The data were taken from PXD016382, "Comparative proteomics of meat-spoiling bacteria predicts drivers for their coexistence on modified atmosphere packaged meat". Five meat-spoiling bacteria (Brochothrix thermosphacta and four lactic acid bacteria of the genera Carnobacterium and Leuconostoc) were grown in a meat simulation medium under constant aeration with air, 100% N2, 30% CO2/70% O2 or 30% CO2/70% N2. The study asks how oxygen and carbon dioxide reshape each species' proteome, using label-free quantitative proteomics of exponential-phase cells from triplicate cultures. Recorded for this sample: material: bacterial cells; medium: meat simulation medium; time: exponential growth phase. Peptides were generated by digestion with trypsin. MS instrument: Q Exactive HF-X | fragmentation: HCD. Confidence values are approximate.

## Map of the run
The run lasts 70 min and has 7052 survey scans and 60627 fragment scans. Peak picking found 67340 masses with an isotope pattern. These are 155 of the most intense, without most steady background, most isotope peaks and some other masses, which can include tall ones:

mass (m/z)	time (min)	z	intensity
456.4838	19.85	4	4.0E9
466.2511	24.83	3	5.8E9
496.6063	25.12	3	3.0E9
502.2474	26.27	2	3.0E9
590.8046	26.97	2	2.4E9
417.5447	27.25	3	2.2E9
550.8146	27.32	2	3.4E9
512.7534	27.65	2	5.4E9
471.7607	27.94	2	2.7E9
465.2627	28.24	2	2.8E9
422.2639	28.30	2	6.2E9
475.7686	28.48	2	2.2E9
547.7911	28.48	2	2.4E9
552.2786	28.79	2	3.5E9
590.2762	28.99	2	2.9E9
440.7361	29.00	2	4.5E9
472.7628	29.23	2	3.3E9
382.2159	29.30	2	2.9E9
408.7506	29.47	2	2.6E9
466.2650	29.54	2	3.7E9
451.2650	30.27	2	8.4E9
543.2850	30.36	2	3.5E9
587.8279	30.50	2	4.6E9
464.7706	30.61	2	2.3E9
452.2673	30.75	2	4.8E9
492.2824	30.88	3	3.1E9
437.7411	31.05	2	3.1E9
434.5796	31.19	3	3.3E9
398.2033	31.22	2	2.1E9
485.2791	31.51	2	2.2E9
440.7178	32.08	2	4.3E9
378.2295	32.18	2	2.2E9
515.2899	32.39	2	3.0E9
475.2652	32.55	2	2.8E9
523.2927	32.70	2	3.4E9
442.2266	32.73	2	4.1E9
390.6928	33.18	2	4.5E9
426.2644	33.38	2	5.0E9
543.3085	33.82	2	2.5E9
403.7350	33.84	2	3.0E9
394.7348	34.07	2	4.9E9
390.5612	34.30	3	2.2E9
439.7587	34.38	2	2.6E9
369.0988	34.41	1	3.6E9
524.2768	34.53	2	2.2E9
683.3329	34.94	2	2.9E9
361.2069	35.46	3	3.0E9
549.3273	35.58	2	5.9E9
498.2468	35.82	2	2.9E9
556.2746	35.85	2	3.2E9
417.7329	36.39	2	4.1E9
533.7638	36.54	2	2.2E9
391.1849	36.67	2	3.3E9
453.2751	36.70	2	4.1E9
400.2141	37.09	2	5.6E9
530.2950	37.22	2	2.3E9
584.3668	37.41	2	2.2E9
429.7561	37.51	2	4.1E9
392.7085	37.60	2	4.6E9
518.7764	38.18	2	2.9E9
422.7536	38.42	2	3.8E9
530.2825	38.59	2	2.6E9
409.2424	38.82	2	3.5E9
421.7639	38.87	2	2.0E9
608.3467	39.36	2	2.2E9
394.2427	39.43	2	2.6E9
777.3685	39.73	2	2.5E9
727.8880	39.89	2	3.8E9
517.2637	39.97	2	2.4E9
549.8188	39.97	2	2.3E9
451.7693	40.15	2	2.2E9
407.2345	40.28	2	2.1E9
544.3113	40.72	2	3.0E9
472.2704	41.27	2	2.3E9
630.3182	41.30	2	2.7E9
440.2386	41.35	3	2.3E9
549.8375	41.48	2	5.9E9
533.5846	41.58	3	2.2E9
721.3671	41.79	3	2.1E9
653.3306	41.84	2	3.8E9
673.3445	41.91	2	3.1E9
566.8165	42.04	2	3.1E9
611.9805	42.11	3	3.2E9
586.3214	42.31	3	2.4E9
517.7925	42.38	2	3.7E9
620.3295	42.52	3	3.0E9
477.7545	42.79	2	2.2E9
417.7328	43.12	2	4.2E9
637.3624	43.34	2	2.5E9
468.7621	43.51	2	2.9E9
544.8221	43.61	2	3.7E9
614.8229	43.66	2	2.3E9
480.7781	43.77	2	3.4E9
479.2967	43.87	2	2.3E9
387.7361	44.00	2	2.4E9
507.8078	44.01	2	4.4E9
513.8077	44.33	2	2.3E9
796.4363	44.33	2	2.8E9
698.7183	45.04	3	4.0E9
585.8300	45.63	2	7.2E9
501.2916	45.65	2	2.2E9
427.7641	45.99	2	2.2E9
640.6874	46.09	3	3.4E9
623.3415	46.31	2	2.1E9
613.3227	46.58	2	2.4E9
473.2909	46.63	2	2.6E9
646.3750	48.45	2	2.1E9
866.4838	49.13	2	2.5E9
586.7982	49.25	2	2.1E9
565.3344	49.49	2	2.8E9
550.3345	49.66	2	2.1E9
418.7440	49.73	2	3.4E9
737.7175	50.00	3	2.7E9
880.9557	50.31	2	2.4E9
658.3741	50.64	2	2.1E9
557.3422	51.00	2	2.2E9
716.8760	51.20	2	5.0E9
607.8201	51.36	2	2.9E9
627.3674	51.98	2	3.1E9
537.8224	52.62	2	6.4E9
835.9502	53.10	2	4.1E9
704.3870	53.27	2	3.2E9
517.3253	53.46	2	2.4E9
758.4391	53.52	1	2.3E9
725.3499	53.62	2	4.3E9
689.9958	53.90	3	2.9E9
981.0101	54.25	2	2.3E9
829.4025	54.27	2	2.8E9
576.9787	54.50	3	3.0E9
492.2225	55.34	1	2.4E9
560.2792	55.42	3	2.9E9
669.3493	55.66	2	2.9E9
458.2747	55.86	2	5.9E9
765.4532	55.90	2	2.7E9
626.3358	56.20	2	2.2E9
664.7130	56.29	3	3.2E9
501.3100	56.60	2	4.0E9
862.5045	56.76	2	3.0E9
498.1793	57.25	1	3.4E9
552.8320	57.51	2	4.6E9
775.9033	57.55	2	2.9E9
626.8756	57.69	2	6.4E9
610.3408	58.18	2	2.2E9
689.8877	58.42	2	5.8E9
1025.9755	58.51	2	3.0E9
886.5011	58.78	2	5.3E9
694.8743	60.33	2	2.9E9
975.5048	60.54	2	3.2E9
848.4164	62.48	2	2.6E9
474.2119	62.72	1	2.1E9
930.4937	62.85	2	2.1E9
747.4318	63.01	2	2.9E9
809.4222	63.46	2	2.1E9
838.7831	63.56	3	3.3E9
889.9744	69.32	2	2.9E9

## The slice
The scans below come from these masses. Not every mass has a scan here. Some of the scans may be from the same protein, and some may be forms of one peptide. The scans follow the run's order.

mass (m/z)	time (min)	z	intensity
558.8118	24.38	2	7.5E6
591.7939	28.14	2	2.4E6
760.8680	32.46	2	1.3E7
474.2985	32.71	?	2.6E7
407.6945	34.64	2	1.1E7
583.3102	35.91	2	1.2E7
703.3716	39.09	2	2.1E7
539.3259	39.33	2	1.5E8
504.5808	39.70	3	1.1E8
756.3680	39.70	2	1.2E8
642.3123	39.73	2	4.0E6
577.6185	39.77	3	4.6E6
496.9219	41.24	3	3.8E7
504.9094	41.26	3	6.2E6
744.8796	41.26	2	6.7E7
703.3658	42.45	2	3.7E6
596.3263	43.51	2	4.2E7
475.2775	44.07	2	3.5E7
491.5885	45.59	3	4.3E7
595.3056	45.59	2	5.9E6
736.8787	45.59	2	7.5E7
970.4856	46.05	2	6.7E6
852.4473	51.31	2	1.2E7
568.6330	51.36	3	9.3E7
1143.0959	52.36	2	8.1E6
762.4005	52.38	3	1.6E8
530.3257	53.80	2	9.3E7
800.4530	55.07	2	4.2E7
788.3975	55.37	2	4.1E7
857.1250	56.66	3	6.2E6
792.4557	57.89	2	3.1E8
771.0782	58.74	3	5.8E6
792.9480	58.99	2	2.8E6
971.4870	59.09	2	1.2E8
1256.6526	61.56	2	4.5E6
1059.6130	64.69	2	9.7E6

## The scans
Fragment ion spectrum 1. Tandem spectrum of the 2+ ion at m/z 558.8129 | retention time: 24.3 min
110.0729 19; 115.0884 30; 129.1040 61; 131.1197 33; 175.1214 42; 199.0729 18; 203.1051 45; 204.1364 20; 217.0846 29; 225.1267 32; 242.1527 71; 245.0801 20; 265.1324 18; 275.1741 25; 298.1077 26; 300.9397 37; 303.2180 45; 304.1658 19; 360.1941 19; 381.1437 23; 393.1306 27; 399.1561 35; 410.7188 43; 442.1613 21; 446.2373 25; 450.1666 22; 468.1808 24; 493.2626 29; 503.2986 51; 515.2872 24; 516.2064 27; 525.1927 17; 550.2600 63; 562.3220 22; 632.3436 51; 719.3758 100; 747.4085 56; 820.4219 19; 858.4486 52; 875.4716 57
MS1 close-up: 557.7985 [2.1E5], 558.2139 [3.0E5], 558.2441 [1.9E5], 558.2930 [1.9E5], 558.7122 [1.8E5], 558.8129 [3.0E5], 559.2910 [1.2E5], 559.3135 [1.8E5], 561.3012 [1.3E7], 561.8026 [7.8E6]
Ion assignments: 204.1364 = y2, 275.1741 = y3, 562.3220 = y6, 747.4085 = y8, 875.4716 = y9, 242.1527 = b2, 129.1040 = y1-H2O, 858.4486 = y9-NH3, 493.2626 = y10-H2O²⁺, 225.1267 = b2-NH3
Rank 1: IQQGQSSIAGK [very likely, 90%]

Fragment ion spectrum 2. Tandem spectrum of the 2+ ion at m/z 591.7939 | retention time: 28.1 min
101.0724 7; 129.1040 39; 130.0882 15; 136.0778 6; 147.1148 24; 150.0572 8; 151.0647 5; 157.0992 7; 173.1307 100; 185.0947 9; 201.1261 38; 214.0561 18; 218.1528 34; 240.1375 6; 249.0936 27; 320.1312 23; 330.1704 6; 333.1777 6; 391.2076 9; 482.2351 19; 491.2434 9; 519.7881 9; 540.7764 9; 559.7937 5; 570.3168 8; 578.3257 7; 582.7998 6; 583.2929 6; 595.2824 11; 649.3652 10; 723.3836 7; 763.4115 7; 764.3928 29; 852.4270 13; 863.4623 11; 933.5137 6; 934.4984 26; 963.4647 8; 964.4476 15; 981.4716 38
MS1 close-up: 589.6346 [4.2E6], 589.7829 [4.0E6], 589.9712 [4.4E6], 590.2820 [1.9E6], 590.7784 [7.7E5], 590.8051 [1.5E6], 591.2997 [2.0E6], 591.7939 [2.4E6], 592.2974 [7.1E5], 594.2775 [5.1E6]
Ion assignments: 147.1148 = y1, 578.3257 = y6, 649.3652 = y7, 764.3928 = y8, 863.4623 = y9, 934.4984 = y10, 249.0936 = b2, 320.1312 = b3, 129.1040 = y1-H2O, 130.0882 = y1-NH3, 185.0947 = b2-CH4SO, 559.7937 = precursor-CH4SO²⁺, 582.7998 = precursor-H2O²⁺, 583.2929 = precursor-NH3²⁺
Rank 1: TM[Oxidation]AVN[Deamidated]AGSSSLK [very likely, 90%]

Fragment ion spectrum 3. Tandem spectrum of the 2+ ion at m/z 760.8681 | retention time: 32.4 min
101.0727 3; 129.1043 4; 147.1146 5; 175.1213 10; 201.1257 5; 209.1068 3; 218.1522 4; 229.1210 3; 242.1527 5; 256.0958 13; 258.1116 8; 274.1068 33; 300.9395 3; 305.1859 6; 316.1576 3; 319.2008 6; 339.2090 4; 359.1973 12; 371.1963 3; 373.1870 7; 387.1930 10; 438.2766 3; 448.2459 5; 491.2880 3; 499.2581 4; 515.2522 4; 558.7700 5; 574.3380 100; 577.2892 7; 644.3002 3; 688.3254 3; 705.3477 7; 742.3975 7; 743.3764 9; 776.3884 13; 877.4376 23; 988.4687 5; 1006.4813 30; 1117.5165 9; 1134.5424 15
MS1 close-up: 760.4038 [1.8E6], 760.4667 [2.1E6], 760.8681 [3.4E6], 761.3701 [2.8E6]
Ion assignments: 147.1146 = y1, 218.1522 = y2, 319.2008 = y3, 448.2459 = y4, 577.2892 = y5, 705.3477 = y6, 776.3884 = y7, 877.4376 = y8, 1006.4813 = y9, 1134.5424 = y10, 274.1068 = b3, 387.1930 = b4, 515.2522 = b5, 644.3002 = b6, 129.1043 = y1-H2O, 201.1257 = y2-NH3, 688.3254 = y6-NH3, 988.4687 = y9-H2O, 1117.5165 = y10-NH3, 558.7700 = y10-H2O²⁺, 256.0958 = b3-H2O, 359.1973 = a4, 229.1210 = int(DL), 242.1527 = int(LQ), 258.1116 = int(QE), 371.1963 = int(LQE), 101.0727 = imm Q
Rank 1: ASDLQETAQEETAK [near certain, 99%]

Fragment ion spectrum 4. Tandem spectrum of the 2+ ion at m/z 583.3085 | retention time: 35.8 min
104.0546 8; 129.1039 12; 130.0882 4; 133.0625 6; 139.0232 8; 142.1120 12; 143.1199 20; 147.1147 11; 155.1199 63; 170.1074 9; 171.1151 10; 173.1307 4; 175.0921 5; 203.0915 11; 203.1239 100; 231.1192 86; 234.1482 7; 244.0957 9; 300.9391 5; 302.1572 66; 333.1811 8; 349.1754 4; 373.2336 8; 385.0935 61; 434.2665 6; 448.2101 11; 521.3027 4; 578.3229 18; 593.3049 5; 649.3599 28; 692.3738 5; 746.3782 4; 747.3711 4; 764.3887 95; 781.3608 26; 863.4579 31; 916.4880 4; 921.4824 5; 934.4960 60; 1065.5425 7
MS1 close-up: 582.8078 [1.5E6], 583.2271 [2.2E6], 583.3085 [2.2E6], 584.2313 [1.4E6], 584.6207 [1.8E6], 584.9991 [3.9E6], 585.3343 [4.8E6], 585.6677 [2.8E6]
Relative to scan 2, the neutral mass is about 16.97 Da lighter. The peaks in common include scan 2's y1, y6 and y7.
Ion assignments: 147.1147 = y1, 434.2665 = y4, 521.3027 = y5, 578.3229 = y6, 649.3599 = y7, 129.1039 = y1-H2O, 130.0882 = y1-NH3, 746.3782 = y8-NH3, 916.4880 = y10-NH3, 104.0546 = imm M
Rank 1: TMAVNAGSSSLK [very likely, 90%]

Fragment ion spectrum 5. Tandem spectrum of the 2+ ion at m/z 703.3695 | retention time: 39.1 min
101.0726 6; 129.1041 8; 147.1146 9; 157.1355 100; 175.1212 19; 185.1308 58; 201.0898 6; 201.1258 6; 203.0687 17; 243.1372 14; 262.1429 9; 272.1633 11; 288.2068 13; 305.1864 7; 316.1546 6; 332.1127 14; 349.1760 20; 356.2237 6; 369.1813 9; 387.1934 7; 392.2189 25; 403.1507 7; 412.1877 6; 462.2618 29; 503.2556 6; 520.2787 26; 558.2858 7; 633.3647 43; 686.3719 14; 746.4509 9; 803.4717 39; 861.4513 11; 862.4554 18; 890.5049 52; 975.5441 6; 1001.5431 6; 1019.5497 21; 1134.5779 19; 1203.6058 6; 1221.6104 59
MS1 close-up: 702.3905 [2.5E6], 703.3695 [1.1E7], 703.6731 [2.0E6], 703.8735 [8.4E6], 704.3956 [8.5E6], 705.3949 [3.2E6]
Ion assignments: 147.1146 = y1, 305.1864 = y3, 392.2189 = y4, 520.2787 = y5, 633.3647 = y6, 746.4509 = y7, 803.4717 = y8, 890.5049 = y9, 1019.5497 = y10, 1134.5779 = y11, 1221.6104 = y12, 185.1308 = b2, 272.1633 = b3, 387.1934 = b4, 129.1041 = y1-H2O, 201.1258 = y2-NH3, 503.2556 = y5-NH3, 1001.5431 = y10-H2O, 1203.6058 = y12-H2O, 369.1813 = b4-H2O, 157.1355 = a2, 203.0687 = int(SD), 316.1546 = int(LSD), 332.1127 = int(SDE), 101.0726 = imm Q
Rank 1: ALSDESGIIQSSAK [near certain, 99%]

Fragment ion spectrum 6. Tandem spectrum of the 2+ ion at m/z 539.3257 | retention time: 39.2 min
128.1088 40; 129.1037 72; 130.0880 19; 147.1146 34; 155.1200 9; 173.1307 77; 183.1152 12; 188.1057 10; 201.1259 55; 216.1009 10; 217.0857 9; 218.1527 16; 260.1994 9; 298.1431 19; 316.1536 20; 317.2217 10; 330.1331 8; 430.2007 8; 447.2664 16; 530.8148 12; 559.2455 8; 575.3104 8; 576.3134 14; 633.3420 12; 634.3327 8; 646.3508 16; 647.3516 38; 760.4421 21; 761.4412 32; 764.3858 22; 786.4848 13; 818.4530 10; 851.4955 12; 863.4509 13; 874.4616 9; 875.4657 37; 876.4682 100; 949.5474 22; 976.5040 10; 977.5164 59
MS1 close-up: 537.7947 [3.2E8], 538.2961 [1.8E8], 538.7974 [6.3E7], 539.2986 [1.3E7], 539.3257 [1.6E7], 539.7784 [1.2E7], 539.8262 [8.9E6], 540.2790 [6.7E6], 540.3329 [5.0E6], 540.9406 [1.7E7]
Ion assignments: 147.1146 = y1, 260.1994 = y2, 786.4848 = y7, 949.5474 = y8, 634.3327 = b5, 818.4530 = b7, 129.1037 = y1-H2O, 130.0880 = y1-NH3, 530.8148 = precursor-NH3²⁺
Rank 1: KYENVLAIK [very likely, 90%]
Probable co-eluting peptide: VTDLAEEVAK/2 at m/z 537.79, with 201.1259 = b2, 218.1527 = y2, 316.1536 = b3, 317.2217 = y3, 575.3104 = y5, 646.3508 = y6, 874.4616 = y8

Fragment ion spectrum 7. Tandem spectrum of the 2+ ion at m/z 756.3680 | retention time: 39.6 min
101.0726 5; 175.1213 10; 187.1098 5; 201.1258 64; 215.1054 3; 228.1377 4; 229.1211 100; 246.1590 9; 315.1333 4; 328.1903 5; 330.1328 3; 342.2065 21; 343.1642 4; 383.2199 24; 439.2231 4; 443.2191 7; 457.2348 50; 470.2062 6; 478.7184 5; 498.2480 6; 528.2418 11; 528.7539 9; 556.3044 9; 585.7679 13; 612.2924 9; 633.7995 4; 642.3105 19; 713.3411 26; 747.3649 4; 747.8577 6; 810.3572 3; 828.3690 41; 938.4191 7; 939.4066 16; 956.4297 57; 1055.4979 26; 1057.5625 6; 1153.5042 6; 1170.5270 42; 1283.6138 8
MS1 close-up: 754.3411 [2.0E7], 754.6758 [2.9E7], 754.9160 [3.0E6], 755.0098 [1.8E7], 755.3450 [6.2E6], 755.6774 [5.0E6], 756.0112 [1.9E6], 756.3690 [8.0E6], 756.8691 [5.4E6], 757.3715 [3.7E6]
Ion assignments: 175.1213 = y1, 246.1590 = y2, 383.2199 = y3, 498.2480 = y4, 612.2924 = y5, 713.3411 = y6, 828.3690 = y7, 956.4297 = y8, 478.7184 = y8²⁺, 1055.4979 = y9, 1170.5270 = y10, 585.7679 = y10²⁺, 1283.6138 = y11, 642.3105 = y11²⁺, 229.1211 = b2, 342.2065 = b3, 457.2348 = b4, 556.3044 = b5, 810.3572 = y7-H2O, 938.4191 = y8-H2O, 939.4066 = y8-NH3, 470.2062 = y8-NH3²⁺, 1153.5042 = y10-NH3, 633.7995 = y11-NH3²⁺, 439.2231 = b4-H2O, 201.1258 = a2, 747.3649 = precursor-H2O²⁺, 747.8577 = precursor-NH3²⁺, 187.1098 = int(DV-CO), 215.1054 = int(DV), 228.1377 = int(VQ), 328.1903 = int(LDV), 343.1642 = int(DVQ), 101.0726 = imm Q
Rank 1: DLLDVQDTNDHAR [near certain, 99%]

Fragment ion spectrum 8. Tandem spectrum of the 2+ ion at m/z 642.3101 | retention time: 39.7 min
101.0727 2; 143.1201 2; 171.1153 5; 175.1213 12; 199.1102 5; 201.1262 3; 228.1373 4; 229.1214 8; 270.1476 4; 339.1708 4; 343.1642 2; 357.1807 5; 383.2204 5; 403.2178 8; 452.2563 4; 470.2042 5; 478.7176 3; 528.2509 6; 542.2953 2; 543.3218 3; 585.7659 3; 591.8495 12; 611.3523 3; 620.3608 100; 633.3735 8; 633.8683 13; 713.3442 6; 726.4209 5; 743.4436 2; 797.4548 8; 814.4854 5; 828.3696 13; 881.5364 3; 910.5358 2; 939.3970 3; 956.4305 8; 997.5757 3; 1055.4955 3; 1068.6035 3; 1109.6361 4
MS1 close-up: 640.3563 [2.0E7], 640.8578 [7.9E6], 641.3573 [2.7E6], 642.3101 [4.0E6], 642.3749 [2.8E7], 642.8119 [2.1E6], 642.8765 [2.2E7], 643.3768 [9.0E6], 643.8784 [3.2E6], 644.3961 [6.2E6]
Against scan 7, this peptide measures about 228.12 Da lighter. The two peak together, so the shorter may have broken off the longer in the ion source. The peaks in common include scan 7's y1, y3, y6, y7, y8, y8²⁺, y9 and y10²⁺. Shifted by that mass, divided by the ion's charge: scan 7's b4 to 229.1214 (b2 here), y11²⁺ to 528.2509 (y9²⁺ here).
Ion assignments: 175.1213 = y1, 383.2204 = y3, 713.3442 = y6, 828.3696 = y7, 956.4305 = y8, 478.7176 = y8²⁺, 1055.4955 = y9, 528.2509 = y9²⁺, 585.7659 = y10²⁺, 229.1214 = b2, 939.3970 = y8-NH3, 470.2042 = y8-NH3²⁺, 201.1262 = a2, 343.1642 = int(DVQ), 101.0727 = imm Q
Rank 1: LDVQDTNDHAR [near certain, 99%]

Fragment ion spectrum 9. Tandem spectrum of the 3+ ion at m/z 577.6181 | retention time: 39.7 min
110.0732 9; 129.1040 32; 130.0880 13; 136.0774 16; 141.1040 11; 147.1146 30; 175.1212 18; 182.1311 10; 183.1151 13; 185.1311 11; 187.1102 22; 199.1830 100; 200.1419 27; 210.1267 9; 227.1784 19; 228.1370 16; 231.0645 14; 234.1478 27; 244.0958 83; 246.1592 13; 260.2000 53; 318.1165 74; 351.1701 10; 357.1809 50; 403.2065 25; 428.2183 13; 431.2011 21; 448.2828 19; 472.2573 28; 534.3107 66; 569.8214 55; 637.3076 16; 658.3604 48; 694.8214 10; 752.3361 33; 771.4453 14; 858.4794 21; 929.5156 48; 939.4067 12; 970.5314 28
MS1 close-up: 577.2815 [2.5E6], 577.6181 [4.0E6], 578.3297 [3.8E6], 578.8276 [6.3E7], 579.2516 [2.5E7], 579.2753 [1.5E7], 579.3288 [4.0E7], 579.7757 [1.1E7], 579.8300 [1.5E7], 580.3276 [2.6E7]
Ion assignments: 147.1146 = y1, 234.1478 = y2, 448.2828 = y4, 637.3076 = y11²⁺, 694.8214 = y12²⁺, 752.3361 = y13²⁺, 227.1784 = b2, 129.1040 = y1-H2O, 130.0880 = y1-NH3, 199.1830 = a2, 110.0732 = imm H
Rank 1: LIDDSEDEDHITLSK via the M+1 peak [very likely, 90%]

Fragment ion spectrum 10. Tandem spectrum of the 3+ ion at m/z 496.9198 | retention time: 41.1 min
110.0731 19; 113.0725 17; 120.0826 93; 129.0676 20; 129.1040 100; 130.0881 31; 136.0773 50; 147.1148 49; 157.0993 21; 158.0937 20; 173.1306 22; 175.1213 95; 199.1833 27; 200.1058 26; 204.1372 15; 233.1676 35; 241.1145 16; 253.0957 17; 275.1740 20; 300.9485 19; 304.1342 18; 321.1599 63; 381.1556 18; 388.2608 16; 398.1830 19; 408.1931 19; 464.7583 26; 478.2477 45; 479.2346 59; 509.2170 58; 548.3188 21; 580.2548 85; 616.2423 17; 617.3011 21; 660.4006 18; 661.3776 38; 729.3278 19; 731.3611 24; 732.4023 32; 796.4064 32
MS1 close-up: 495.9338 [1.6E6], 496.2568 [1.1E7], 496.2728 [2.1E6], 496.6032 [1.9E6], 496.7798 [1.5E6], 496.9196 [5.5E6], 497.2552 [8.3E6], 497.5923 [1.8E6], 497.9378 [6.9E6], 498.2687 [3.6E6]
Ion assignments: 147.1148 = y1, 275.1740 = y2, 388.2608 = y3, 796.4064 = y6, 253.0957 = b2, 381.1556 = b3, 509.2170 = b4, 580.2548 = b5, 129.1040 = y1-H2O, 130.0881 = y1-NH3, 110.0731 = imm H, 120.0826 = imm F
Rank 1: DHQQAINFM[Oxidation]LQK [near certain, 99%]

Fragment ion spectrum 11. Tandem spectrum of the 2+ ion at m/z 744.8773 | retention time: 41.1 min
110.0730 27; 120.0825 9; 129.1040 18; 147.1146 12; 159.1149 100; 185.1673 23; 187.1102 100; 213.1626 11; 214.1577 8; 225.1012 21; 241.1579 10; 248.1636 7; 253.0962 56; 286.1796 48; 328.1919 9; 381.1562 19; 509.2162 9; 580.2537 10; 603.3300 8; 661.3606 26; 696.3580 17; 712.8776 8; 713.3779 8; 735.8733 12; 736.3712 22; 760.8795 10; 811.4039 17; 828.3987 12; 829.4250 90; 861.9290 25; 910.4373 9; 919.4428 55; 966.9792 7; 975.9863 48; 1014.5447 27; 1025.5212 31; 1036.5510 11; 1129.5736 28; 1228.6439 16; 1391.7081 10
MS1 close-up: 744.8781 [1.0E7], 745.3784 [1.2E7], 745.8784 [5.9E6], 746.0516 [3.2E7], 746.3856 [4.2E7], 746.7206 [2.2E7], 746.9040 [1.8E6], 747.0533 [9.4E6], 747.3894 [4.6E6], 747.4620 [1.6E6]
Same neutral mass as scan 10, in a different charge state and at about the same time. Shared peaks include that scan's b2, b3, b4, b5 and y1.
Ion assignments: 147.1146 = y1, 253.0962 = b2, 381.1562 = b3, 509.2162 = b4, 580.2537 = b5, 129.1040 = y1-H2O, 225.1012 = a2, 712.8776 = precursor-CH4SO²⁺, 735.8733 = precursor-H2O²⁺, 110.0730 = imm H, 120.0825 = imm F, 713.3779 = precursor-CH4SO²⁺ iso1
Rank 1: DHQQAINFM[Oxidation]LQK [very likely, 90%]

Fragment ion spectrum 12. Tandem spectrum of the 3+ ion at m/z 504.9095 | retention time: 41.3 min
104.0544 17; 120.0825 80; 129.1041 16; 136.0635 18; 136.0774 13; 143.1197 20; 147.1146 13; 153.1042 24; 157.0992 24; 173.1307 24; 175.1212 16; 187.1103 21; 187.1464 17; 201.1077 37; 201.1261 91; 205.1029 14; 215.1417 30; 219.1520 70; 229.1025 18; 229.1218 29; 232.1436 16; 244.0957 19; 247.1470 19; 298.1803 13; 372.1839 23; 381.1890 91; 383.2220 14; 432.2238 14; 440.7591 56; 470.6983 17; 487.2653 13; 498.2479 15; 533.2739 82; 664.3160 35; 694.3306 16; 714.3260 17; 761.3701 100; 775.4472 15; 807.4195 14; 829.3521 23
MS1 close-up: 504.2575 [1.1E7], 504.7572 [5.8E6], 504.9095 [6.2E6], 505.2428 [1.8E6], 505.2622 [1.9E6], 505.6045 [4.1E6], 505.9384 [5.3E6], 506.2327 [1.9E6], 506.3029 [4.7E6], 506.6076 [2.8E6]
Against scan 7, this peptide measures about 0.99 Da heavier. Shared peaks include that scan's b2, y1, y3 and y4. Shifted by that mass: scan 7's y6 to 714.3260, y7 to 829.3521.
Ion assignments: 175.1212 = y1, 383.2220 = y3, 498.2479 = y4, 714.3260 = y6, 829.3521 = y7, 229.1218 = b2, 470.6983 = y8-NH3²⁺, 201.1261 = a2
Rank 1: DLLDVQDTN[Deamidated]DHAR [very likely, 85%]; or another sequence or form [long shot, 15%]

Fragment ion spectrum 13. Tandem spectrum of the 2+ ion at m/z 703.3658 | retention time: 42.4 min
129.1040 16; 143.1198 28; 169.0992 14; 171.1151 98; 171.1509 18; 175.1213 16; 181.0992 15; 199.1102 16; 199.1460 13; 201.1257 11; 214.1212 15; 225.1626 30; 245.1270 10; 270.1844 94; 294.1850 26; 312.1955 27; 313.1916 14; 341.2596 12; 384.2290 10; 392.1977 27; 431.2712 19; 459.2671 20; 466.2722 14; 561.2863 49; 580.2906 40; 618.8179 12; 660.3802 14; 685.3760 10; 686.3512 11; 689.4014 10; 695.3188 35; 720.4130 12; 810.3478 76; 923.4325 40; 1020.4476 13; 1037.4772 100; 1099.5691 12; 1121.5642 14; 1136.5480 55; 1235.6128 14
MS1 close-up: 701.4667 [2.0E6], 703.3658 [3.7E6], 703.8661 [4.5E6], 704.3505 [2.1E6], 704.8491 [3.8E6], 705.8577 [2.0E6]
Ion assignments: 175.1213 = y1, 580.2906 = y5, 695.3188 = y6, 810.3478 = y7, 923.4325 = y8, 1037.4772 = y9, 1136.5480 = y10, 1235.6128 = y11, 171.1151 = b2, 270.1844 = b3, 1020.4476 = y9-NH3, 466.2722 = b5-NH3, 143.1198 = a2, 171.1509 = int(VV-CO), 199.1460 = int(VV), 214.1212 = int(VN), 313.1916 = int(VVN), 384.2290 = int(AVVN)
Rank 1: VAVVNLDDGGQYR [near certain, 99%]

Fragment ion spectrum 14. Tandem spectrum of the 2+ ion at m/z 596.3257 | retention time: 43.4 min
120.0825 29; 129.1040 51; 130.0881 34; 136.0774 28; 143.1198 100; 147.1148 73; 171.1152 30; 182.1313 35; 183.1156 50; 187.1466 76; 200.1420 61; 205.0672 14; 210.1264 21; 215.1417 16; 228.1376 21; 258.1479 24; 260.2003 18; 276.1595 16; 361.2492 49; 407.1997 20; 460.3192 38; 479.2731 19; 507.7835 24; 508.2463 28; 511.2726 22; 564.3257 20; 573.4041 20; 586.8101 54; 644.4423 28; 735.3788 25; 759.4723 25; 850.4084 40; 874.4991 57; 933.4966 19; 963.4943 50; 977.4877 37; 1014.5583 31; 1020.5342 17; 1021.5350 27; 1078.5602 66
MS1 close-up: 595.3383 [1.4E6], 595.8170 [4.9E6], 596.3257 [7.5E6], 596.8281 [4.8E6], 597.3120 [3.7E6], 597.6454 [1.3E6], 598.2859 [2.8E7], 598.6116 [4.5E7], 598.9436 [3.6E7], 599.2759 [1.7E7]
Ion assignments: 147.1148 = y1, 260.2003 = y2, 361.2492 = y3, 460.3192 = y4, 573.4041 = y5, 644.4423 = y6, 759.4723 = y7, 874.4991 = y8, 1021.5350 = y9, 511.2726 = y9²⁺, 1078.5602 = y10, 171.1152 = b2, 129.1040 = y1-H2O, 130.0881 = y1-NH3, 479.2731 = y9-CH4SO²⁺, 1014.5583 = y10-CH4SO, 143.1198 = a2, 564.3257 = precursor-CH4SO²⁺, 187.1466 = int(TI-CO), 205.0672 = int(GM[Oxidation]), 215.1417 = int(TI)
Rank 1: IGM[Oxidation]DDAIVTIK [near certain, 99%]

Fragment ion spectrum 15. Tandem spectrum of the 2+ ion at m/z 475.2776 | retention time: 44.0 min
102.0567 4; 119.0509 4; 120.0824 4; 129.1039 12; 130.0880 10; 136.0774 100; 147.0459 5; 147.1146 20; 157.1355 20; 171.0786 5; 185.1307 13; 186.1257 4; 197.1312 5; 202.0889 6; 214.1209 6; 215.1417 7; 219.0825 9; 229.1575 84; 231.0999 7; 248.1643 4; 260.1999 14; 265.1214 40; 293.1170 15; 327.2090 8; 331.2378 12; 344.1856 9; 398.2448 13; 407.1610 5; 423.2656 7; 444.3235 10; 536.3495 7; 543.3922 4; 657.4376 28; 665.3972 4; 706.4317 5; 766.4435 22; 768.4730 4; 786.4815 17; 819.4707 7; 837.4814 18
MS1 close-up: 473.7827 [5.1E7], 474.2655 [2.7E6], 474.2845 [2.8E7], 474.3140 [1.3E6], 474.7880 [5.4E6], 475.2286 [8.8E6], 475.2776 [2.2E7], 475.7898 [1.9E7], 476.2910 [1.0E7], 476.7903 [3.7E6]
Relative to scan 6, the neutral mass is about 128.10 Da lighter. Recurring here: that scan's y1, y2 and y7.
Ion assignments: 147.1146 = y1, 260.1999 = y2, 331.2378 = y3, 444.3235 = y4, 543.3922 = y5, 657.4376 = y6, 786.4815 = y7, 293.1170 = b2, 407.1610 = b3, 129.1039 = y1-H2O, 130.0880 = y1-NH3, 768.4730 = y7-H2O, 265.1214 = a2, 186.1257 = int(NV-CO), 214.1209 = int(NV), 327.2090 = int(NVL), 398.2448 = int(NVLA), 102.0567 = imm E, 136.0774 = imm Y
Rank 1: YENVLAIK [near certain, 99%]
Probable co-eluting peptide: IATELYLK/2 at m/z 475.79, with 185.1307 = b2, 423.2656 = y3, 536.3495 = y4, 665.3972 = y5, 766.4435 = y6, 837.4814 = y7

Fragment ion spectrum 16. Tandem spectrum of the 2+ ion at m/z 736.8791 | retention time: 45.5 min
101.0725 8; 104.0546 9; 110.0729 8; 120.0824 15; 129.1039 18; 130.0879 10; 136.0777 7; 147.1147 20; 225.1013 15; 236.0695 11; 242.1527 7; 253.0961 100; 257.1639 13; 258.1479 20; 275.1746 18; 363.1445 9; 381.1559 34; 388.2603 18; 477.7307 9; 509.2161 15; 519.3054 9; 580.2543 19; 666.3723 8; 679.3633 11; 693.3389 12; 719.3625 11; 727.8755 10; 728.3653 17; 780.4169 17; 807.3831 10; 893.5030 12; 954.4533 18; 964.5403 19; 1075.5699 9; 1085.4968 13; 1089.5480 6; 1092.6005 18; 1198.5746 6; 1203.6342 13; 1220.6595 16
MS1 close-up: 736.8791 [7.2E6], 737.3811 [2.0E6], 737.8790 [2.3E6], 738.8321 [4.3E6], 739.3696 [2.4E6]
Against scan 10, this peptide measures about 15.99 Da lighter. Shared peaks include scan 10's b2, b3, b4, b5, y1, y2 and y3. Moved by the same mass: scan 10's y6 to 780.4169.
Ion assignments: 147.1147 = y1, 275.1746 = y2, 388.2603 = y3, 519.3054 = y4, 666.3723 = y5, 780.4169 = y6, 893.5030 = y7, 964.5403 = y8, 1092.6005 = y9, 1220.6595 = y10, 679.3633 = y11²⁺, 253.0961 = b2, 381.1559 = b3, 509.2161 = b4, 580.2543 = b5, 693.3389 = b6, 807.3831 = b7, 954.4533 = b8, 477.7307 = b8²⁺, 1085.4968 = b9, 1198.5746 = b10, 129.1039 = y1-H2O, 130.0879 = y1-NH3, 257.1639 = y2-H2O, 258.1479 = y2-NH3, 1075.5699 = y9-NH3, 1203.6342 = y10-NH3, 363.1445 = b3-H2O, 225.1013 = a2, 727.8755 = precursor-H2O²⁺, 728.3653 = precursor-NH3²⁺, 242.1527 = int(LQ), 101.0725 = imm Q, 104.0546 = imm M, 110.0729 = imm H, 120.0824 = imm F
Rank 1: DHQQAINFMLQK [near certain, 99%]

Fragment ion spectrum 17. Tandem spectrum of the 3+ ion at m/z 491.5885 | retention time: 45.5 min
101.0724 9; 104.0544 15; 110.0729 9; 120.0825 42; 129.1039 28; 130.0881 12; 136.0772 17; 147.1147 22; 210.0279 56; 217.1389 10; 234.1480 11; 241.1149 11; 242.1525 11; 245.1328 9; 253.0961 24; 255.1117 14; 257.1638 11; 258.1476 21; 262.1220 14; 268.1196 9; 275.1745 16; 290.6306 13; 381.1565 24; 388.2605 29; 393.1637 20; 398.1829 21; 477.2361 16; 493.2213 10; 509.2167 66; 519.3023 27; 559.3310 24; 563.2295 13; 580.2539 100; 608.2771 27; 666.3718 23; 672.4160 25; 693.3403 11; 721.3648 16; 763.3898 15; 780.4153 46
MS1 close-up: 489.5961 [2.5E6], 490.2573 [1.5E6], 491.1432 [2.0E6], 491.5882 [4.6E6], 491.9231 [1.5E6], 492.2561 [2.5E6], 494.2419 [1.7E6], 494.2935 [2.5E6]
The same neutral mass as scan 16, in a different charge state and at about the same time. Recurring here: scan 16's b5, b6, y1, y2, y3, y4, y5 and y6.
Ion assignments: 147.1147 = y1, 275.1745 = y2, 388.2605 = y3, 519.3023 = y4, 666.3718 = y5, 780.4153 = y6, 253.0961 = b2, 381.1565 = b3, 509.2167 = b4, 255.1117 = b4²⁺, 580.2539 = b5, 290.6306 = b5²⁺, 693.3403 = b6, 129.1039 = y1-H2O, 130.0881 = y1-NH3, 257.1638 = y2-H2O, 258.1476 = y2-NH3, 763.3898 = y6-NH3, 563.2295 = b5-NH3, 217.1389 = int(ML-CO), 242.1525 = int(LQ), 245.1328 = int(ML), 262.1220 = int(NF), 393.1637 = int(NFM), 101.0724 = imm Q, 104.0544 = imm M, 110.0729 = imm H, 120.0825 = imm F
Rank 1: DHQQAINFMLQK [near certain, 99%]

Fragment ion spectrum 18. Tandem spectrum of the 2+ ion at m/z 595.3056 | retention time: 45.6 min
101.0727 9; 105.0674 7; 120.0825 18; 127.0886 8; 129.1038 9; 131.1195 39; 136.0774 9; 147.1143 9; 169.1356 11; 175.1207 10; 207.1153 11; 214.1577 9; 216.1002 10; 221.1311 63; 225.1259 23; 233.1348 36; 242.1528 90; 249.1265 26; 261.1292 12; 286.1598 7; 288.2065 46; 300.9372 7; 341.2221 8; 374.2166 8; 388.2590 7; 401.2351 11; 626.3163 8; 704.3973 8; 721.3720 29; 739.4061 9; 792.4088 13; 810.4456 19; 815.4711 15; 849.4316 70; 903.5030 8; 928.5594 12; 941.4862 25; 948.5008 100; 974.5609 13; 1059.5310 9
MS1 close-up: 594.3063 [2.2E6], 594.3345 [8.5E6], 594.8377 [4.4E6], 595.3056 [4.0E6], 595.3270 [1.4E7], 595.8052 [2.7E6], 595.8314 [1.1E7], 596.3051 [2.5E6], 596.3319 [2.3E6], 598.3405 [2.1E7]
Ion assignments: 147.1143 = y1, 626.3163 = y5, 739.4061 = y6, 810.4456 = y7, 941.4862 = y8, 249.1265 = b2, 129.1038 = y1-H2O, 221.1311 = a2, 120.0825 = imm F, 136.0774 = imm Y
Rank 1: TFMAINYTTK [near certain, 99%]
Probable co-eluting peptide: LQVGAGFNDIR/2 at m/z 595.33, with 175.1207 = y1, 242.1528 = b2, 288.2065 = y2, 341.2221 = b3, 721.3720 = y6, 792.4088 = y7, 849.4316 = y8, 948.5008 = y9

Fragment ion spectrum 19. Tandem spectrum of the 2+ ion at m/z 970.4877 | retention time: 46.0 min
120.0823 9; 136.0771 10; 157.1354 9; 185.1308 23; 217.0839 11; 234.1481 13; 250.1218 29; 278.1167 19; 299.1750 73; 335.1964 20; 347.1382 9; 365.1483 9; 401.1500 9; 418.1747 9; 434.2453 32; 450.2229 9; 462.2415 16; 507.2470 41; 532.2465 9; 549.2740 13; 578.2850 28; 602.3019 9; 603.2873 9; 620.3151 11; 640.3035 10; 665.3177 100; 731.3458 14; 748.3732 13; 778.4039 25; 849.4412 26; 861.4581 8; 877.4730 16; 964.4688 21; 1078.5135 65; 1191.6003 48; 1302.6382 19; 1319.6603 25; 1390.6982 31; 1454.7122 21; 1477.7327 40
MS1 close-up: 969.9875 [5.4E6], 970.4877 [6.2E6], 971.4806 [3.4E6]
Ion assignments: 234.1481 = y2, 335.1964 = y3, 450.2229 = y4, 507.2470 = y5, 578.2850 = y6, 665.3177 = y7, 778.4039 = y8, 849.4412 = y9, 964.4688 = y10, 1078.5135 = y11, 1191.6003 = y12, 1319.6603 = y13, 1390.6982 = y14, 1477.7327 = y15, 185.1308 = b2, 299.1750 = b3, 462.2415 = b4, 549.2740 = b5, 620.3151 = b6, 748.3732 = b7, 861.4581 = b8, 1302.6382 = y13-NH3, 532.2465 = b5-NH3, 602.3019 = b6-H2O, 603.2873 = b6-NH3, 731.3458 = b7-NH3, 157.1354 = a2, 434.2453 = a4, 217.0839 = int(DT), 250.1218 = int(NY-CO), 278.1167 = int(NY), 347.1382 = int(NYS-H2O), 365.1483 = int(NYS), 136.0771 = imm Y
Rank 1: LANYSAQLNDAISAGDTSK via the M+1 peak [near certain, 99%]

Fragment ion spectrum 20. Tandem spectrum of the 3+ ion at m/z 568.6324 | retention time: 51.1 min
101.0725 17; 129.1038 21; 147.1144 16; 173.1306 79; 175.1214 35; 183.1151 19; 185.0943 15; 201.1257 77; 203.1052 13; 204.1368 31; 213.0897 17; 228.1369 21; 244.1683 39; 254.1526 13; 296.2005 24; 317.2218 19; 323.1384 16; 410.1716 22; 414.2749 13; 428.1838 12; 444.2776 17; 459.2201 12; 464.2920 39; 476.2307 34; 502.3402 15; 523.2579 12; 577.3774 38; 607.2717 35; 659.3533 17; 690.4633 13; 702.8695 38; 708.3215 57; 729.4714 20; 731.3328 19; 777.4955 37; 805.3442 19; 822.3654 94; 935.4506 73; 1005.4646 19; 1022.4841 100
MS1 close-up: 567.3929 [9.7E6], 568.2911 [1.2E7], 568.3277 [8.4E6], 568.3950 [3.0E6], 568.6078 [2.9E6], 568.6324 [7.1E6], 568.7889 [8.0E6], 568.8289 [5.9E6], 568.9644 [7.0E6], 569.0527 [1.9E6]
Ion assignments: 147.1144 = y1, 502.3402 = y4, 729.4714 = y6, 659.3533 = y11²⁺, 702.8695 = y12²⁺, 129.1038 = y1-H2O
Rank 1: EGLSNDDMLNILNKK [very likely, 90%]

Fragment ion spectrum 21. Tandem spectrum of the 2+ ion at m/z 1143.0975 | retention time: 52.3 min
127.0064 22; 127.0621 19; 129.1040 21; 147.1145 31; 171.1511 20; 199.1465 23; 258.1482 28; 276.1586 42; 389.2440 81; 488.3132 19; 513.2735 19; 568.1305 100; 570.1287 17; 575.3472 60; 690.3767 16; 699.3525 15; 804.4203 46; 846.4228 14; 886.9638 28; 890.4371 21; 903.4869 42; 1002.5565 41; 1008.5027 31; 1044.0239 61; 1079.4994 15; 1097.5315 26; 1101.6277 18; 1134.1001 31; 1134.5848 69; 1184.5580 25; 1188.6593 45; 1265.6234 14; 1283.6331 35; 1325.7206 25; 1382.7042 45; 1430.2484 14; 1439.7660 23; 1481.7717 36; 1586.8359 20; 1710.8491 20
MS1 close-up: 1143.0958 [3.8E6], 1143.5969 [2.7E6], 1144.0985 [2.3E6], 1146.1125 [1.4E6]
Ion assignments: 147.1145 = y1, 276.1586 = y2, 389.2440 = y3, 488.3132 = y4, 575.3472 = y5, 690.3767 = y6, 804.4203 = y7, 903.4869 = y8, 1002.5565 = y9, 1101.6277 = y10, 1188.6593 = y11, 1325.7206 = y12, 1439.7660 = y13, 1586.8359 = y14, 886.9638 = y15²⁺, 1008.5027 = y18²⁺, 1044.0239 = y19²⁺, 199.1465 = b2, 513.2735 = b6, 699.3525 = b7, 846.4228 = b8, 1097.5315 = b10, 1184.5580 = b11, 1283.6331 = b12, 1382.7042 = b13, 1481.7717 = b14, 1710.8491 = b16, 129.1040 = y1-H2O, 258.1482 = y2-H2O, 1265.6234 = b12-H2O, 890.4371 = b17-H2O²⁺, 171.1511 = a2, 1134.1001 = precursor-H2O²⁺, 1134.5848 = precursor-NH3²⁺
Rank 1: VVAGGEWFNHSVVVNDSVLEK [near certain, 99%]

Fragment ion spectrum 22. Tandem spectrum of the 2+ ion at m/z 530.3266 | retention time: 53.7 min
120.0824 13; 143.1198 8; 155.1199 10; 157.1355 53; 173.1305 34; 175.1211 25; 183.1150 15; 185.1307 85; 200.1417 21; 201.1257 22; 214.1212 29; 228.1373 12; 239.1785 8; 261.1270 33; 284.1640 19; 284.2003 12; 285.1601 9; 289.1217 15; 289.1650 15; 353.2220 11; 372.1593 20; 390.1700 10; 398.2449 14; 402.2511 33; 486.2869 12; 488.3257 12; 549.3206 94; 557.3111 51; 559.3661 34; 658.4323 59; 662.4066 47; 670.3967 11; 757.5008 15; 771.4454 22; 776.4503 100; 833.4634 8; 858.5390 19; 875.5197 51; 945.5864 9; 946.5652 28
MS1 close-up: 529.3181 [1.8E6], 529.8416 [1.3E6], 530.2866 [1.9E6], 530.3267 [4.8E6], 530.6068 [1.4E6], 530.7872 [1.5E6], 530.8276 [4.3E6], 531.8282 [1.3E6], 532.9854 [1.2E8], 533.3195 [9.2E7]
Ion assignments: 175.1211 = y1, 289.1650 = y2, 402.2511 = y3, 549.3206 = y4, 662.4066 = y5, 776.4503 = y6, 875.5197 = y7, 946.5652 = y8, 185.1307 = b2, 284.2003 = b3, 398.2449 = b4, 157.1355 = a2, 200.1417 = int(NI-CO), 214.1212 = int(VN), 228.1373 = int(NI), 285.1601 = int(AVN), 120.0824 = imm F
Rank 1: LAVNIFINR [near certain, 99%]
Probable co-eluting peptide: LSTVVASILR/2 at m/z 529.84, with 201.1257 = b2, 488.3257 = y4, 559.3661 = y5, 658.4323 = y6, 757.5008 = y7, 945.5864 = y9

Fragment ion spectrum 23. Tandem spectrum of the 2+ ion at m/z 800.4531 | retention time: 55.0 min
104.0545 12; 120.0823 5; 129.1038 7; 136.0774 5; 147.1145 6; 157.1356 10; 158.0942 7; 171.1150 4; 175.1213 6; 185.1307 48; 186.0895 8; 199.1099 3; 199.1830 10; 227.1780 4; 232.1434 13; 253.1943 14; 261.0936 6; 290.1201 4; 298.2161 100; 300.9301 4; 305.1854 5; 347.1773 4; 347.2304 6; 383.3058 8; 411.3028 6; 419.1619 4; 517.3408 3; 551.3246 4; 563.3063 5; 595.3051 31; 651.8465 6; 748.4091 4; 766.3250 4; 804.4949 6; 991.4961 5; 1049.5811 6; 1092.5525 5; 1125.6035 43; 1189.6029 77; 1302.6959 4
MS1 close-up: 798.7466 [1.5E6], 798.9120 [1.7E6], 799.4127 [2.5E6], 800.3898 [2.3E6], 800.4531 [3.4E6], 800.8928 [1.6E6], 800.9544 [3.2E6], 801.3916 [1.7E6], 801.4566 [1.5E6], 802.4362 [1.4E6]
Ion assignments: 175.1213 = y1, 748.4091 = y6, 991.4961 = y8, 1092.5525 = y9, 1189.6029 = y10, 595.3051 = y10²⁺, 1302.6959 = y11, 651.8465 = y11²⁺, 185.1307 = b2, 298.2161 = b3, 411.3028 = b4, 158.0942 = y1-NH3, 1125.6035 = y10-CH4SO, 563.3063 = y10-CH4SO²⁺, 157.1356 = a2, 383.3058 = a4, 171.1150 = int(PT-CO), 199.1099 = int(PT), 199.1830 = int(LL-CO), 227.1780 = int(LL), 104.0545 = imm M
Rank 1: ALLIPTNEELM[Oxidation]IAR [near certain, 99%]

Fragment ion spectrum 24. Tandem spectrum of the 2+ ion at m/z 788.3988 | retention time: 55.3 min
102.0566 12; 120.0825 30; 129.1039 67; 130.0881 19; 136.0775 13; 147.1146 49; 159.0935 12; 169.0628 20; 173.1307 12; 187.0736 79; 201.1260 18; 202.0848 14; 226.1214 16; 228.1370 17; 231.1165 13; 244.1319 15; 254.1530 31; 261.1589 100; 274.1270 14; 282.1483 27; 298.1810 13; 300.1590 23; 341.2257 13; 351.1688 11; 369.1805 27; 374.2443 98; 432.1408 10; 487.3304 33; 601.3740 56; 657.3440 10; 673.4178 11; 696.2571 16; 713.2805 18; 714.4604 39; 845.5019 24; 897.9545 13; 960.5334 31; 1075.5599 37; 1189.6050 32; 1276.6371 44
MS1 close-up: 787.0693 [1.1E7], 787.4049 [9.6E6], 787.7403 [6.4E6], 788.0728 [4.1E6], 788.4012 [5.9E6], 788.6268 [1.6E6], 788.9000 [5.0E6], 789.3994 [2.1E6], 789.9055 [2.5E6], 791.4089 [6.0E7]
Relative to scan 20, the neutral mass is about 128.09 Da lighter. Recurring here: that scan's y1. Moved by the same mass: scan 20's y4 to 374.2443 (y3 here), y6 to 601.3740 (y5 here).
Ion assignments: 147.1146 = y1, 261.1589 = y2, 374.2443 = y3, 487.3304 = y4, 601.3740 = y5, 714.4604 = y6, 845.5019 = y7, 960.5334 = y8, 1075.5599 = y9, 1189.6050 = y10, 1276.6371 = y11, 187.0736 = b2, 300.1590 = b3, 129.1039 = y1-H2O, 130.0881 = y1-NH3, 244.1319 = y2-NH3, 169.0628 = b2-H2O, 282.1483 = b3-H2O, 369.1805 = b4-H2O, 713.2805 = b7-H2O, 102.0566 = a1, 173.1307 = int(LS-CO), 201.1260 = int(LS), 202.0848 = int(SN), 228.1370 = int(LN), 432.1408 = int(SNDD)
Rank 1: EGLSNDDMLNILNK [near certain, 99%]

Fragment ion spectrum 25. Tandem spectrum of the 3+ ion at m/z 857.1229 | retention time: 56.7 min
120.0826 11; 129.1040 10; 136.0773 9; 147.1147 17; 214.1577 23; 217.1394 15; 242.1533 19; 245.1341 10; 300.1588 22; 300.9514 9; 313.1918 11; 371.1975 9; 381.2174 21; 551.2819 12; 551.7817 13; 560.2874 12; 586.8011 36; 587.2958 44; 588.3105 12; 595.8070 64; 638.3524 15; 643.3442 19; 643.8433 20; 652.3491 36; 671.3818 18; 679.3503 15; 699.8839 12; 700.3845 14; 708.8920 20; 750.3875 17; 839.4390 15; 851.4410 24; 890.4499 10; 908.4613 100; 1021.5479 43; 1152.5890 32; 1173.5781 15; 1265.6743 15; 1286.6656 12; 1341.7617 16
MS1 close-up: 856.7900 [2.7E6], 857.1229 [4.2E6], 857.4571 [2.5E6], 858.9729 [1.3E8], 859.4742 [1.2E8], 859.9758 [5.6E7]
Ion assignments: 147.1147 = y1, 679.3503 = y6, 750.3875 = y7, 851.4410 = y8, 908.4613 = y9, 1021.5479 = y10, 1152.5890 = y11, 1265.6743 = y12, 242.1533 = b2, 313.1918 = b3, 560.2874 = b10²⁺, 595.8070 = b11²⁺, 652.3491 = b12²⁺, 708.8920 = b13²⁺, 129.1040 = y1-H2O, 890.4499 = y9-H2O, 551.2819 = b10-H2O²⁺, 1173.5781 = b11-NH3, 586.8011 = b11-H2O²⁺, 587.2958 = b11-NH3²⁺, 1286.6656 = b12-NH3, 643.3442 = b12-H2O²⁺, 699.8839 = b13-H2O²⁺, 700.3845 = b13-NH3²⁺, 214.1577 = a2, 217.1394 = int(LM-CO), 245.1341 = int(LM), 551.7817 = b10-H2O²⁺ iso1, 643.8433 = b12-H2O²⁺ iso1
Rank 1: QLAQALNHENALLMIGTANSSMLK via the M+1 peak [near certain, 99%]

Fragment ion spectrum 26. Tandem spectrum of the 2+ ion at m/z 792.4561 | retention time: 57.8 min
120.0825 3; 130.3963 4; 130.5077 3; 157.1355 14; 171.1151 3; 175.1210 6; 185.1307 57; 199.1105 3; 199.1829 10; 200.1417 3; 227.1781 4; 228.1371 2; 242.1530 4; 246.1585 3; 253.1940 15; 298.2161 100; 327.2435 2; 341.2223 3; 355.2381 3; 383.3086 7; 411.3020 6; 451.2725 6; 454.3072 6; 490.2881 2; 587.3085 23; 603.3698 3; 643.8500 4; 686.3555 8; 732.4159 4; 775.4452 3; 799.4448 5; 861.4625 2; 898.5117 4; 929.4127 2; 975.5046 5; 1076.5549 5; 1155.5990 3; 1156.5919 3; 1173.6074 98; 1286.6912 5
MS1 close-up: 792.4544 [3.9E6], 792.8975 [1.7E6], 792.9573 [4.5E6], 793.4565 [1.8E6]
Compared with scan 23, this peptide measures about 15.99 Da lighter. Shared peaks include scan 23's b2, b3, b4 and y1. Shifted by that mass, divided by the ion's charge: scan 23's y6 to 732.4159, y8 to 975.5046, y9 to 1076.5549, y10 to 1173.6074, y10²⁺ to 587.3085.
Ion assignments: 175.1210 = y1, 246.1585 = y2, 490.2881 = y4, 603.3698 = y5, 732.4159 = y6, 861.4625 = y7, 975.5046 = y8, 1076.5549 = y9, 1173.6074 = y10, 587.3085 = y10²⁺, 1286.6912 = y11, 643.8500 = y11²⁺, 185.1307 = b2, 298.2161 = b3, 411.3020 = b4, 1155.5990 = y10-H2O, 157.1355 = a2, 383.3086 = a4, 171.1151 = int(PT-CO), 199.1105 = int(PT), 199.1829 = int(LL-CO), 227.1781 = int(LL)
Rank 1: ALLIPTNEELMIAR [near certain, 99%]

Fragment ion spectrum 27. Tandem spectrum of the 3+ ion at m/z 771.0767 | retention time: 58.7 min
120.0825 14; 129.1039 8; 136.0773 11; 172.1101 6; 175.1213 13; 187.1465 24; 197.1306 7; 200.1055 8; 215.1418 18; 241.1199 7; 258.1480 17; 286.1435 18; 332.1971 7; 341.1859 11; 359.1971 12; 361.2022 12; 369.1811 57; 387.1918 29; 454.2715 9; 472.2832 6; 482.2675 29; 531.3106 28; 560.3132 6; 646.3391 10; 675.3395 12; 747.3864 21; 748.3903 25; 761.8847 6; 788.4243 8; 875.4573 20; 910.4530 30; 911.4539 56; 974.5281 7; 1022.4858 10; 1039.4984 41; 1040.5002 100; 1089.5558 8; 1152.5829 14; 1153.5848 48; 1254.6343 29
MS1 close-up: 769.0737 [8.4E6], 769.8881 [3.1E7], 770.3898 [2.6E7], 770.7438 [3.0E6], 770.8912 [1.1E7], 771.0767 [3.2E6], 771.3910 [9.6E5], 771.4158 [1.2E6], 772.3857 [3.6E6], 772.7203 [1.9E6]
Ion assignments: 332.1971 = y3, 560.3132 = y5, 675.3395 = y6, 788.4243 = y7, 875.4573 = y8, 974.5281 = y9, 1089.5558 = y10, 200.1055 = b2, 129.1039 = y1-H2O, 172.1101 = a2, 120.0825 = imm F, 136.0773 = imm Y
Rank 1: QAIIDKLEYFDVSLDVEANK via the M+1 peak [very likely, 90%]

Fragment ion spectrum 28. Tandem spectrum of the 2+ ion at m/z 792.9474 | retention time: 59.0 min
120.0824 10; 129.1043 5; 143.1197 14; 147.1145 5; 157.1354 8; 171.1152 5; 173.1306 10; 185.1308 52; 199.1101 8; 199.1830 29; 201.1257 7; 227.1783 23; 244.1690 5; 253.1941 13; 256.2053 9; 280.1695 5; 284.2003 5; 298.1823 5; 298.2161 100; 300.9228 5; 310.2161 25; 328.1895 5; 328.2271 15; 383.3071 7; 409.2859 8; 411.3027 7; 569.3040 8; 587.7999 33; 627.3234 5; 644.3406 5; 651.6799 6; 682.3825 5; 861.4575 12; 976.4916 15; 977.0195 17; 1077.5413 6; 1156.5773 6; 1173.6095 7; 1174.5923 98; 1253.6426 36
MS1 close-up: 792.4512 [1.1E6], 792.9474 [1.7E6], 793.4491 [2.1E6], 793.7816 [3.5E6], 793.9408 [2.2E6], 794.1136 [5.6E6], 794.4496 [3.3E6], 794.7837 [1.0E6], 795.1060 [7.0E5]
Relative to scan 26, this peptide measures about 0.98 Da heavier. Recurring here: scan 26's b2, b3, b4 and y7. Moved by the same mass, divided by the ion's charge: that scan's y8 to 976.4916, y9 to 1077.5413, y10 to 1174.5923, y10²⁺ to 587.7999, y11²⁺ to 644.3406.
Ion assignments: 861.4575 = y7, 976.4916 = y8, 1077.5413 = y9, 1174.5923 = y10, 587.7999 = y10²⁺, 644.3406 = y11²⁺, 185.1308 = b2, 298.2161 = b3, 411.3027 = b4, 1156.5773 = y10-H2O, 157.1354 = a2, 383.3071 = a4, 171.1152 = int(PT-CO), 199.1101 = int(PT), 199.1830 = int(LL-CO), 227.1783 = int(LL)
Rank 1: ALLIPTN[Deamidated]EELMIAR [very likely, 90%]

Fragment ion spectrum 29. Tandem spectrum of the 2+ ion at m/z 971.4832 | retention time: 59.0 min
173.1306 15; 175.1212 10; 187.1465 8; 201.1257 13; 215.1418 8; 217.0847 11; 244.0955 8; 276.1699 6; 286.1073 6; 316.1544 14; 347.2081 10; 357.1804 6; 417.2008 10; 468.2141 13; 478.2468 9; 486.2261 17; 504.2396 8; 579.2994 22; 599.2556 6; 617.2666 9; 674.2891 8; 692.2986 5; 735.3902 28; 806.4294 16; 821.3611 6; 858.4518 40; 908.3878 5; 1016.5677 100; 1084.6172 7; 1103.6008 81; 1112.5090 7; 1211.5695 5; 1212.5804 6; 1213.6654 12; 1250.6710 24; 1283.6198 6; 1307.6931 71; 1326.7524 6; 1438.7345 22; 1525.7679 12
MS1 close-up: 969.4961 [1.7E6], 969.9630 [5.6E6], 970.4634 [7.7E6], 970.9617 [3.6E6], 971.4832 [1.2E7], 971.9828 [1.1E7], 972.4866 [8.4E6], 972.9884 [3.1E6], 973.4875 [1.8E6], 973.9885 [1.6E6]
Ion assignments: 175.1212 = y1, 276.1699 = y2, 347.2081 = y3, 478.2468 = y4, 579.2994 = y5, 735.3902 = y7, 806.4294 = y8, 1016.5677 = y10, 1103.6008 = y11, 1250.6710 = y12, 1307.6931 = y13, 1438.7345 = y14, 1525.7679 = y15, 201.1257 = b2, 316.1544 = b3, 417.2008 = b4, 504.2396 = b5, 692.2986 = b7, 486.2261 = b5-H2O, 617.2666 = b6-H2O, 674.2891 = b7-H2O, 821.3611 = b8-H2O, 908.3878 = b9-H2O, 173.1306 = a2, 217.0847 = int(DT)
Rank 1: SLDTSMGFSPLAGVTMATR [near certain, 99%]

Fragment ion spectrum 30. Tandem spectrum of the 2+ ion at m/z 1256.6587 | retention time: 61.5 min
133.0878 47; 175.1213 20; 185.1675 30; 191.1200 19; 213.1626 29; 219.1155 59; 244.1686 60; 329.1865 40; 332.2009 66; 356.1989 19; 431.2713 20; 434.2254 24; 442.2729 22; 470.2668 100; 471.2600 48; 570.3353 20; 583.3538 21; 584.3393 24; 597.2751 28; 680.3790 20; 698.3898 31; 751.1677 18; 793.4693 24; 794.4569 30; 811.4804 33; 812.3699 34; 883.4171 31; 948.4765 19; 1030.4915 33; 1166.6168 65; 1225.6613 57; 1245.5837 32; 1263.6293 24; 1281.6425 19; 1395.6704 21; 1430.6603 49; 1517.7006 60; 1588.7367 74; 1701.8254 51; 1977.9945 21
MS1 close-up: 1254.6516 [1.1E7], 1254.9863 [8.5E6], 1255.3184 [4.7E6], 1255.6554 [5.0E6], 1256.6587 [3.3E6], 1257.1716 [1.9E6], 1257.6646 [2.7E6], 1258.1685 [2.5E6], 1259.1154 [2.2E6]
Ion assignments: 175.1213 = y1, 434.2254 = y3, 812.3699 = y6, 883.4171 = y7, 1030.4915 = y8, 1245.5837 = y10, 1430.6603 = y12, 1517.7006 = y13, 1588.7367 = y14, 1701.8254 = y15, 329.1865 = b3, 442.2729 = b4, 570.3353 = b5, 698.3898 = b6, 811.4804 = b7, 680.3790 = b6-H2O, 793.4693 = b7-H2O, 794.4569 = b7-NH3, 191.1200 = int(FA-CO), 219.1155 = int(FA), 356.1989 = int(NLQ)
Rank 1: TINLQQIIASGQSQFASQYMQR [very likely, 90%]

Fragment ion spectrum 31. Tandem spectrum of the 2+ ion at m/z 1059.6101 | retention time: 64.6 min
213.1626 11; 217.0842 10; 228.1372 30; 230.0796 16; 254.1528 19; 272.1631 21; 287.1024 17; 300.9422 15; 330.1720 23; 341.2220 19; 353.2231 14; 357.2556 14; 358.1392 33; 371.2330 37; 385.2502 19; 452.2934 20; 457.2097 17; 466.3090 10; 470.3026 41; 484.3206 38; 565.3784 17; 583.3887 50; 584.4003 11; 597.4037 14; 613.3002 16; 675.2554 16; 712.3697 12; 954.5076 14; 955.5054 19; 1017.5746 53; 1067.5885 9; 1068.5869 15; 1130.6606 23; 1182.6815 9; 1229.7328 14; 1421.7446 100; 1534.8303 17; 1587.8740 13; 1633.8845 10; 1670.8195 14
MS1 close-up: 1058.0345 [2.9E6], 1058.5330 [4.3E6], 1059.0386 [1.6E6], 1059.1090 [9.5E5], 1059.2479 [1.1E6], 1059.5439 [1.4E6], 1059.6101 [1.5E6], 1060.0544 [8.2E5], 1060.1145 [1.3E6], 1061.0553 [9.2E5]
Ion assignments: 1421.7446 = y13, 1534.8303 = y14, 1633.8845 = y15, 272.1631 = b3, 385.2502 = b4, 484.3206 = b5, 583.3887 = b6, 254.1528 = b3-H2O, 466.3090 = b5-H2O, 565.3784 = b6-H2O, 357.2556 = a4, 371.2330 = int(SAIV)
Rank 1: ISAIVVIPSALTSQLSDFQK via the M+1 peak [very likely, 90%]

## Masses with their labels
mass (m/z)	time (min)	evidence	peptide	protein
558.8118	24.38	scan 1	IQQGQSSIAGK	ABC transporter permease (A0AB35G0U7)
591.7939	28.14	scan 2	TM[Oxidation]AVN[Deamidated]AGSSSLK	ackA
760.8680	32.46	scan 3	ASDLQETAQEETAK	ABC transporter permease (A0AB35G0U7)
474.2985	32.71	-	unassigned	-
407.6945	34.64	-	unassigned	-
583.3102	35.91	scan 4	TMAVNAGSSSLK	ackA
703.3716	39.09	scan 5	ALSDESGIIQSSAK	ABC transporter permease (A0AB35G0U7)
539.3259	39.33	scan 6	KYENVLAIK	ackA
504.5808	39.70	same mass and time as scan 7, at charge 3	DLLDVQDTNDHAR	ackA
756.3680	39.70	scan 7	DLLDVQDTNDHAR	ackA
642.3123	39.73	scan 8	LDVQDTNDHAR	ackA
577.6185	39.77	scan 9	LIDDSEDEDHITLSK via the M+1 peak	ackA
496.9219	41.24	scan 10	DHQQAINFM[Oxidation]LQK	ackA
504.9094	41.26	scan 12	DLLDVQDTN[Deamidated]DHAR	ackA
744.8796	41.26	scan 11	DHQQAINFM[Oxidation]LQK	ackA
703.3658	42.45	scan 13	VAVVNLDDGGQYR	ABC transporter permease (A0AB35G0U7)
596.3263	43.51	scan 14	IGM[Oxidation]DDAIVTIK	ackA
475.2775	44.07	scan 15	YENVLAIK	ackA
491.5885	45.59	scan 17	DHQQAINFMLQK	ackA
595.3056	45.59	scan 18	TFMAINYTTK	ABC transporter permease (A0AB35G0U7)
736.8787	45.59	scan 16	DHQQAINFMLQK	ackA
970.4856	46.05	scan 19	LANYSAQLNDAISAGDTSK via the M+1 peak	ABC transporter permease (A0AB35G0U7)
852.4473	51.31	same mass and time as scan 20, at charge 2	EGLSNDDMLNILNKK	ackA
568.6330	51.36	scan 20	EGLSNDDMLNILNKK	ackA
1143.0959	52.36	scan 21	VVAGGEWFNHSVVVNDSVLEK	ackA
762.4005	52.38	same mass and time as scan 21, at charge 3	VVAGGEWFNHSVVVNDSVLEK	ackA
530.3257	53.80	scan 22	LAVNIFINR	ackA
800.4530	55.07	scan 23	ALLIPTNEELM[Oxidation]IAR	ackA
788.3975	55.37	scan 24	EGLSNDDMLNILNK	ackA
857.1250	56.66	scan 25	QLAQALNHENALLMIGTANSSMLK via the M+1 peak	ABC transporter permease (A0AB35G0U7)
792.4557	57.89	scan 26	ALLIPTNEELMIAR	ackA
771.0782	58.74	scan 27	QAIIDKLEYFDVSLDVEANK via the M+1 peak	ackA
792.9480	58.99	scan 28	ALLIPTN[Deamidated]EELMIAR	ackA
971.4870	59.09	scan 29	SLDTSMGFSPLAGVTMATR	ackA
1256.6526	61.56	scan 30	TINLQQIIASGQSQFASQYMQR	ABC transporter permease (A0AB35G0U7)
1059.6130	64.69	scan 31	ISAIVVIPSALTSQLSDFQK via the M+1 peak	ABC transporter permease (A0AB35G0U7)

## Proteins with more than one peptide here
- Scans 1, 3, 5, 13, 18, 19, 25, 30 and 31: 9 peptides of ABC transporter permease (KII88_08685, A0AB35G0U7). These scans cover residues 47-59, 78-87, 99-118, 122-167, 199-231, 266-279 and 281-291 of its 514 residues.
- Scans 2, 4, 6, 7, 8, 9, 10, 11, 12, 14, 15, 16, 17, 20, 21, 22, 23, 24, 26, 27, 28 and 29: 15 peptides of Acetate kinase (ackA, A0AB35FXS6). These scans cover residues 4-15, 35-45, 53-67, 73-93, 113-133, 244-262, 278-292, 307-328, 361-380 and 397-410 of its 416 residues.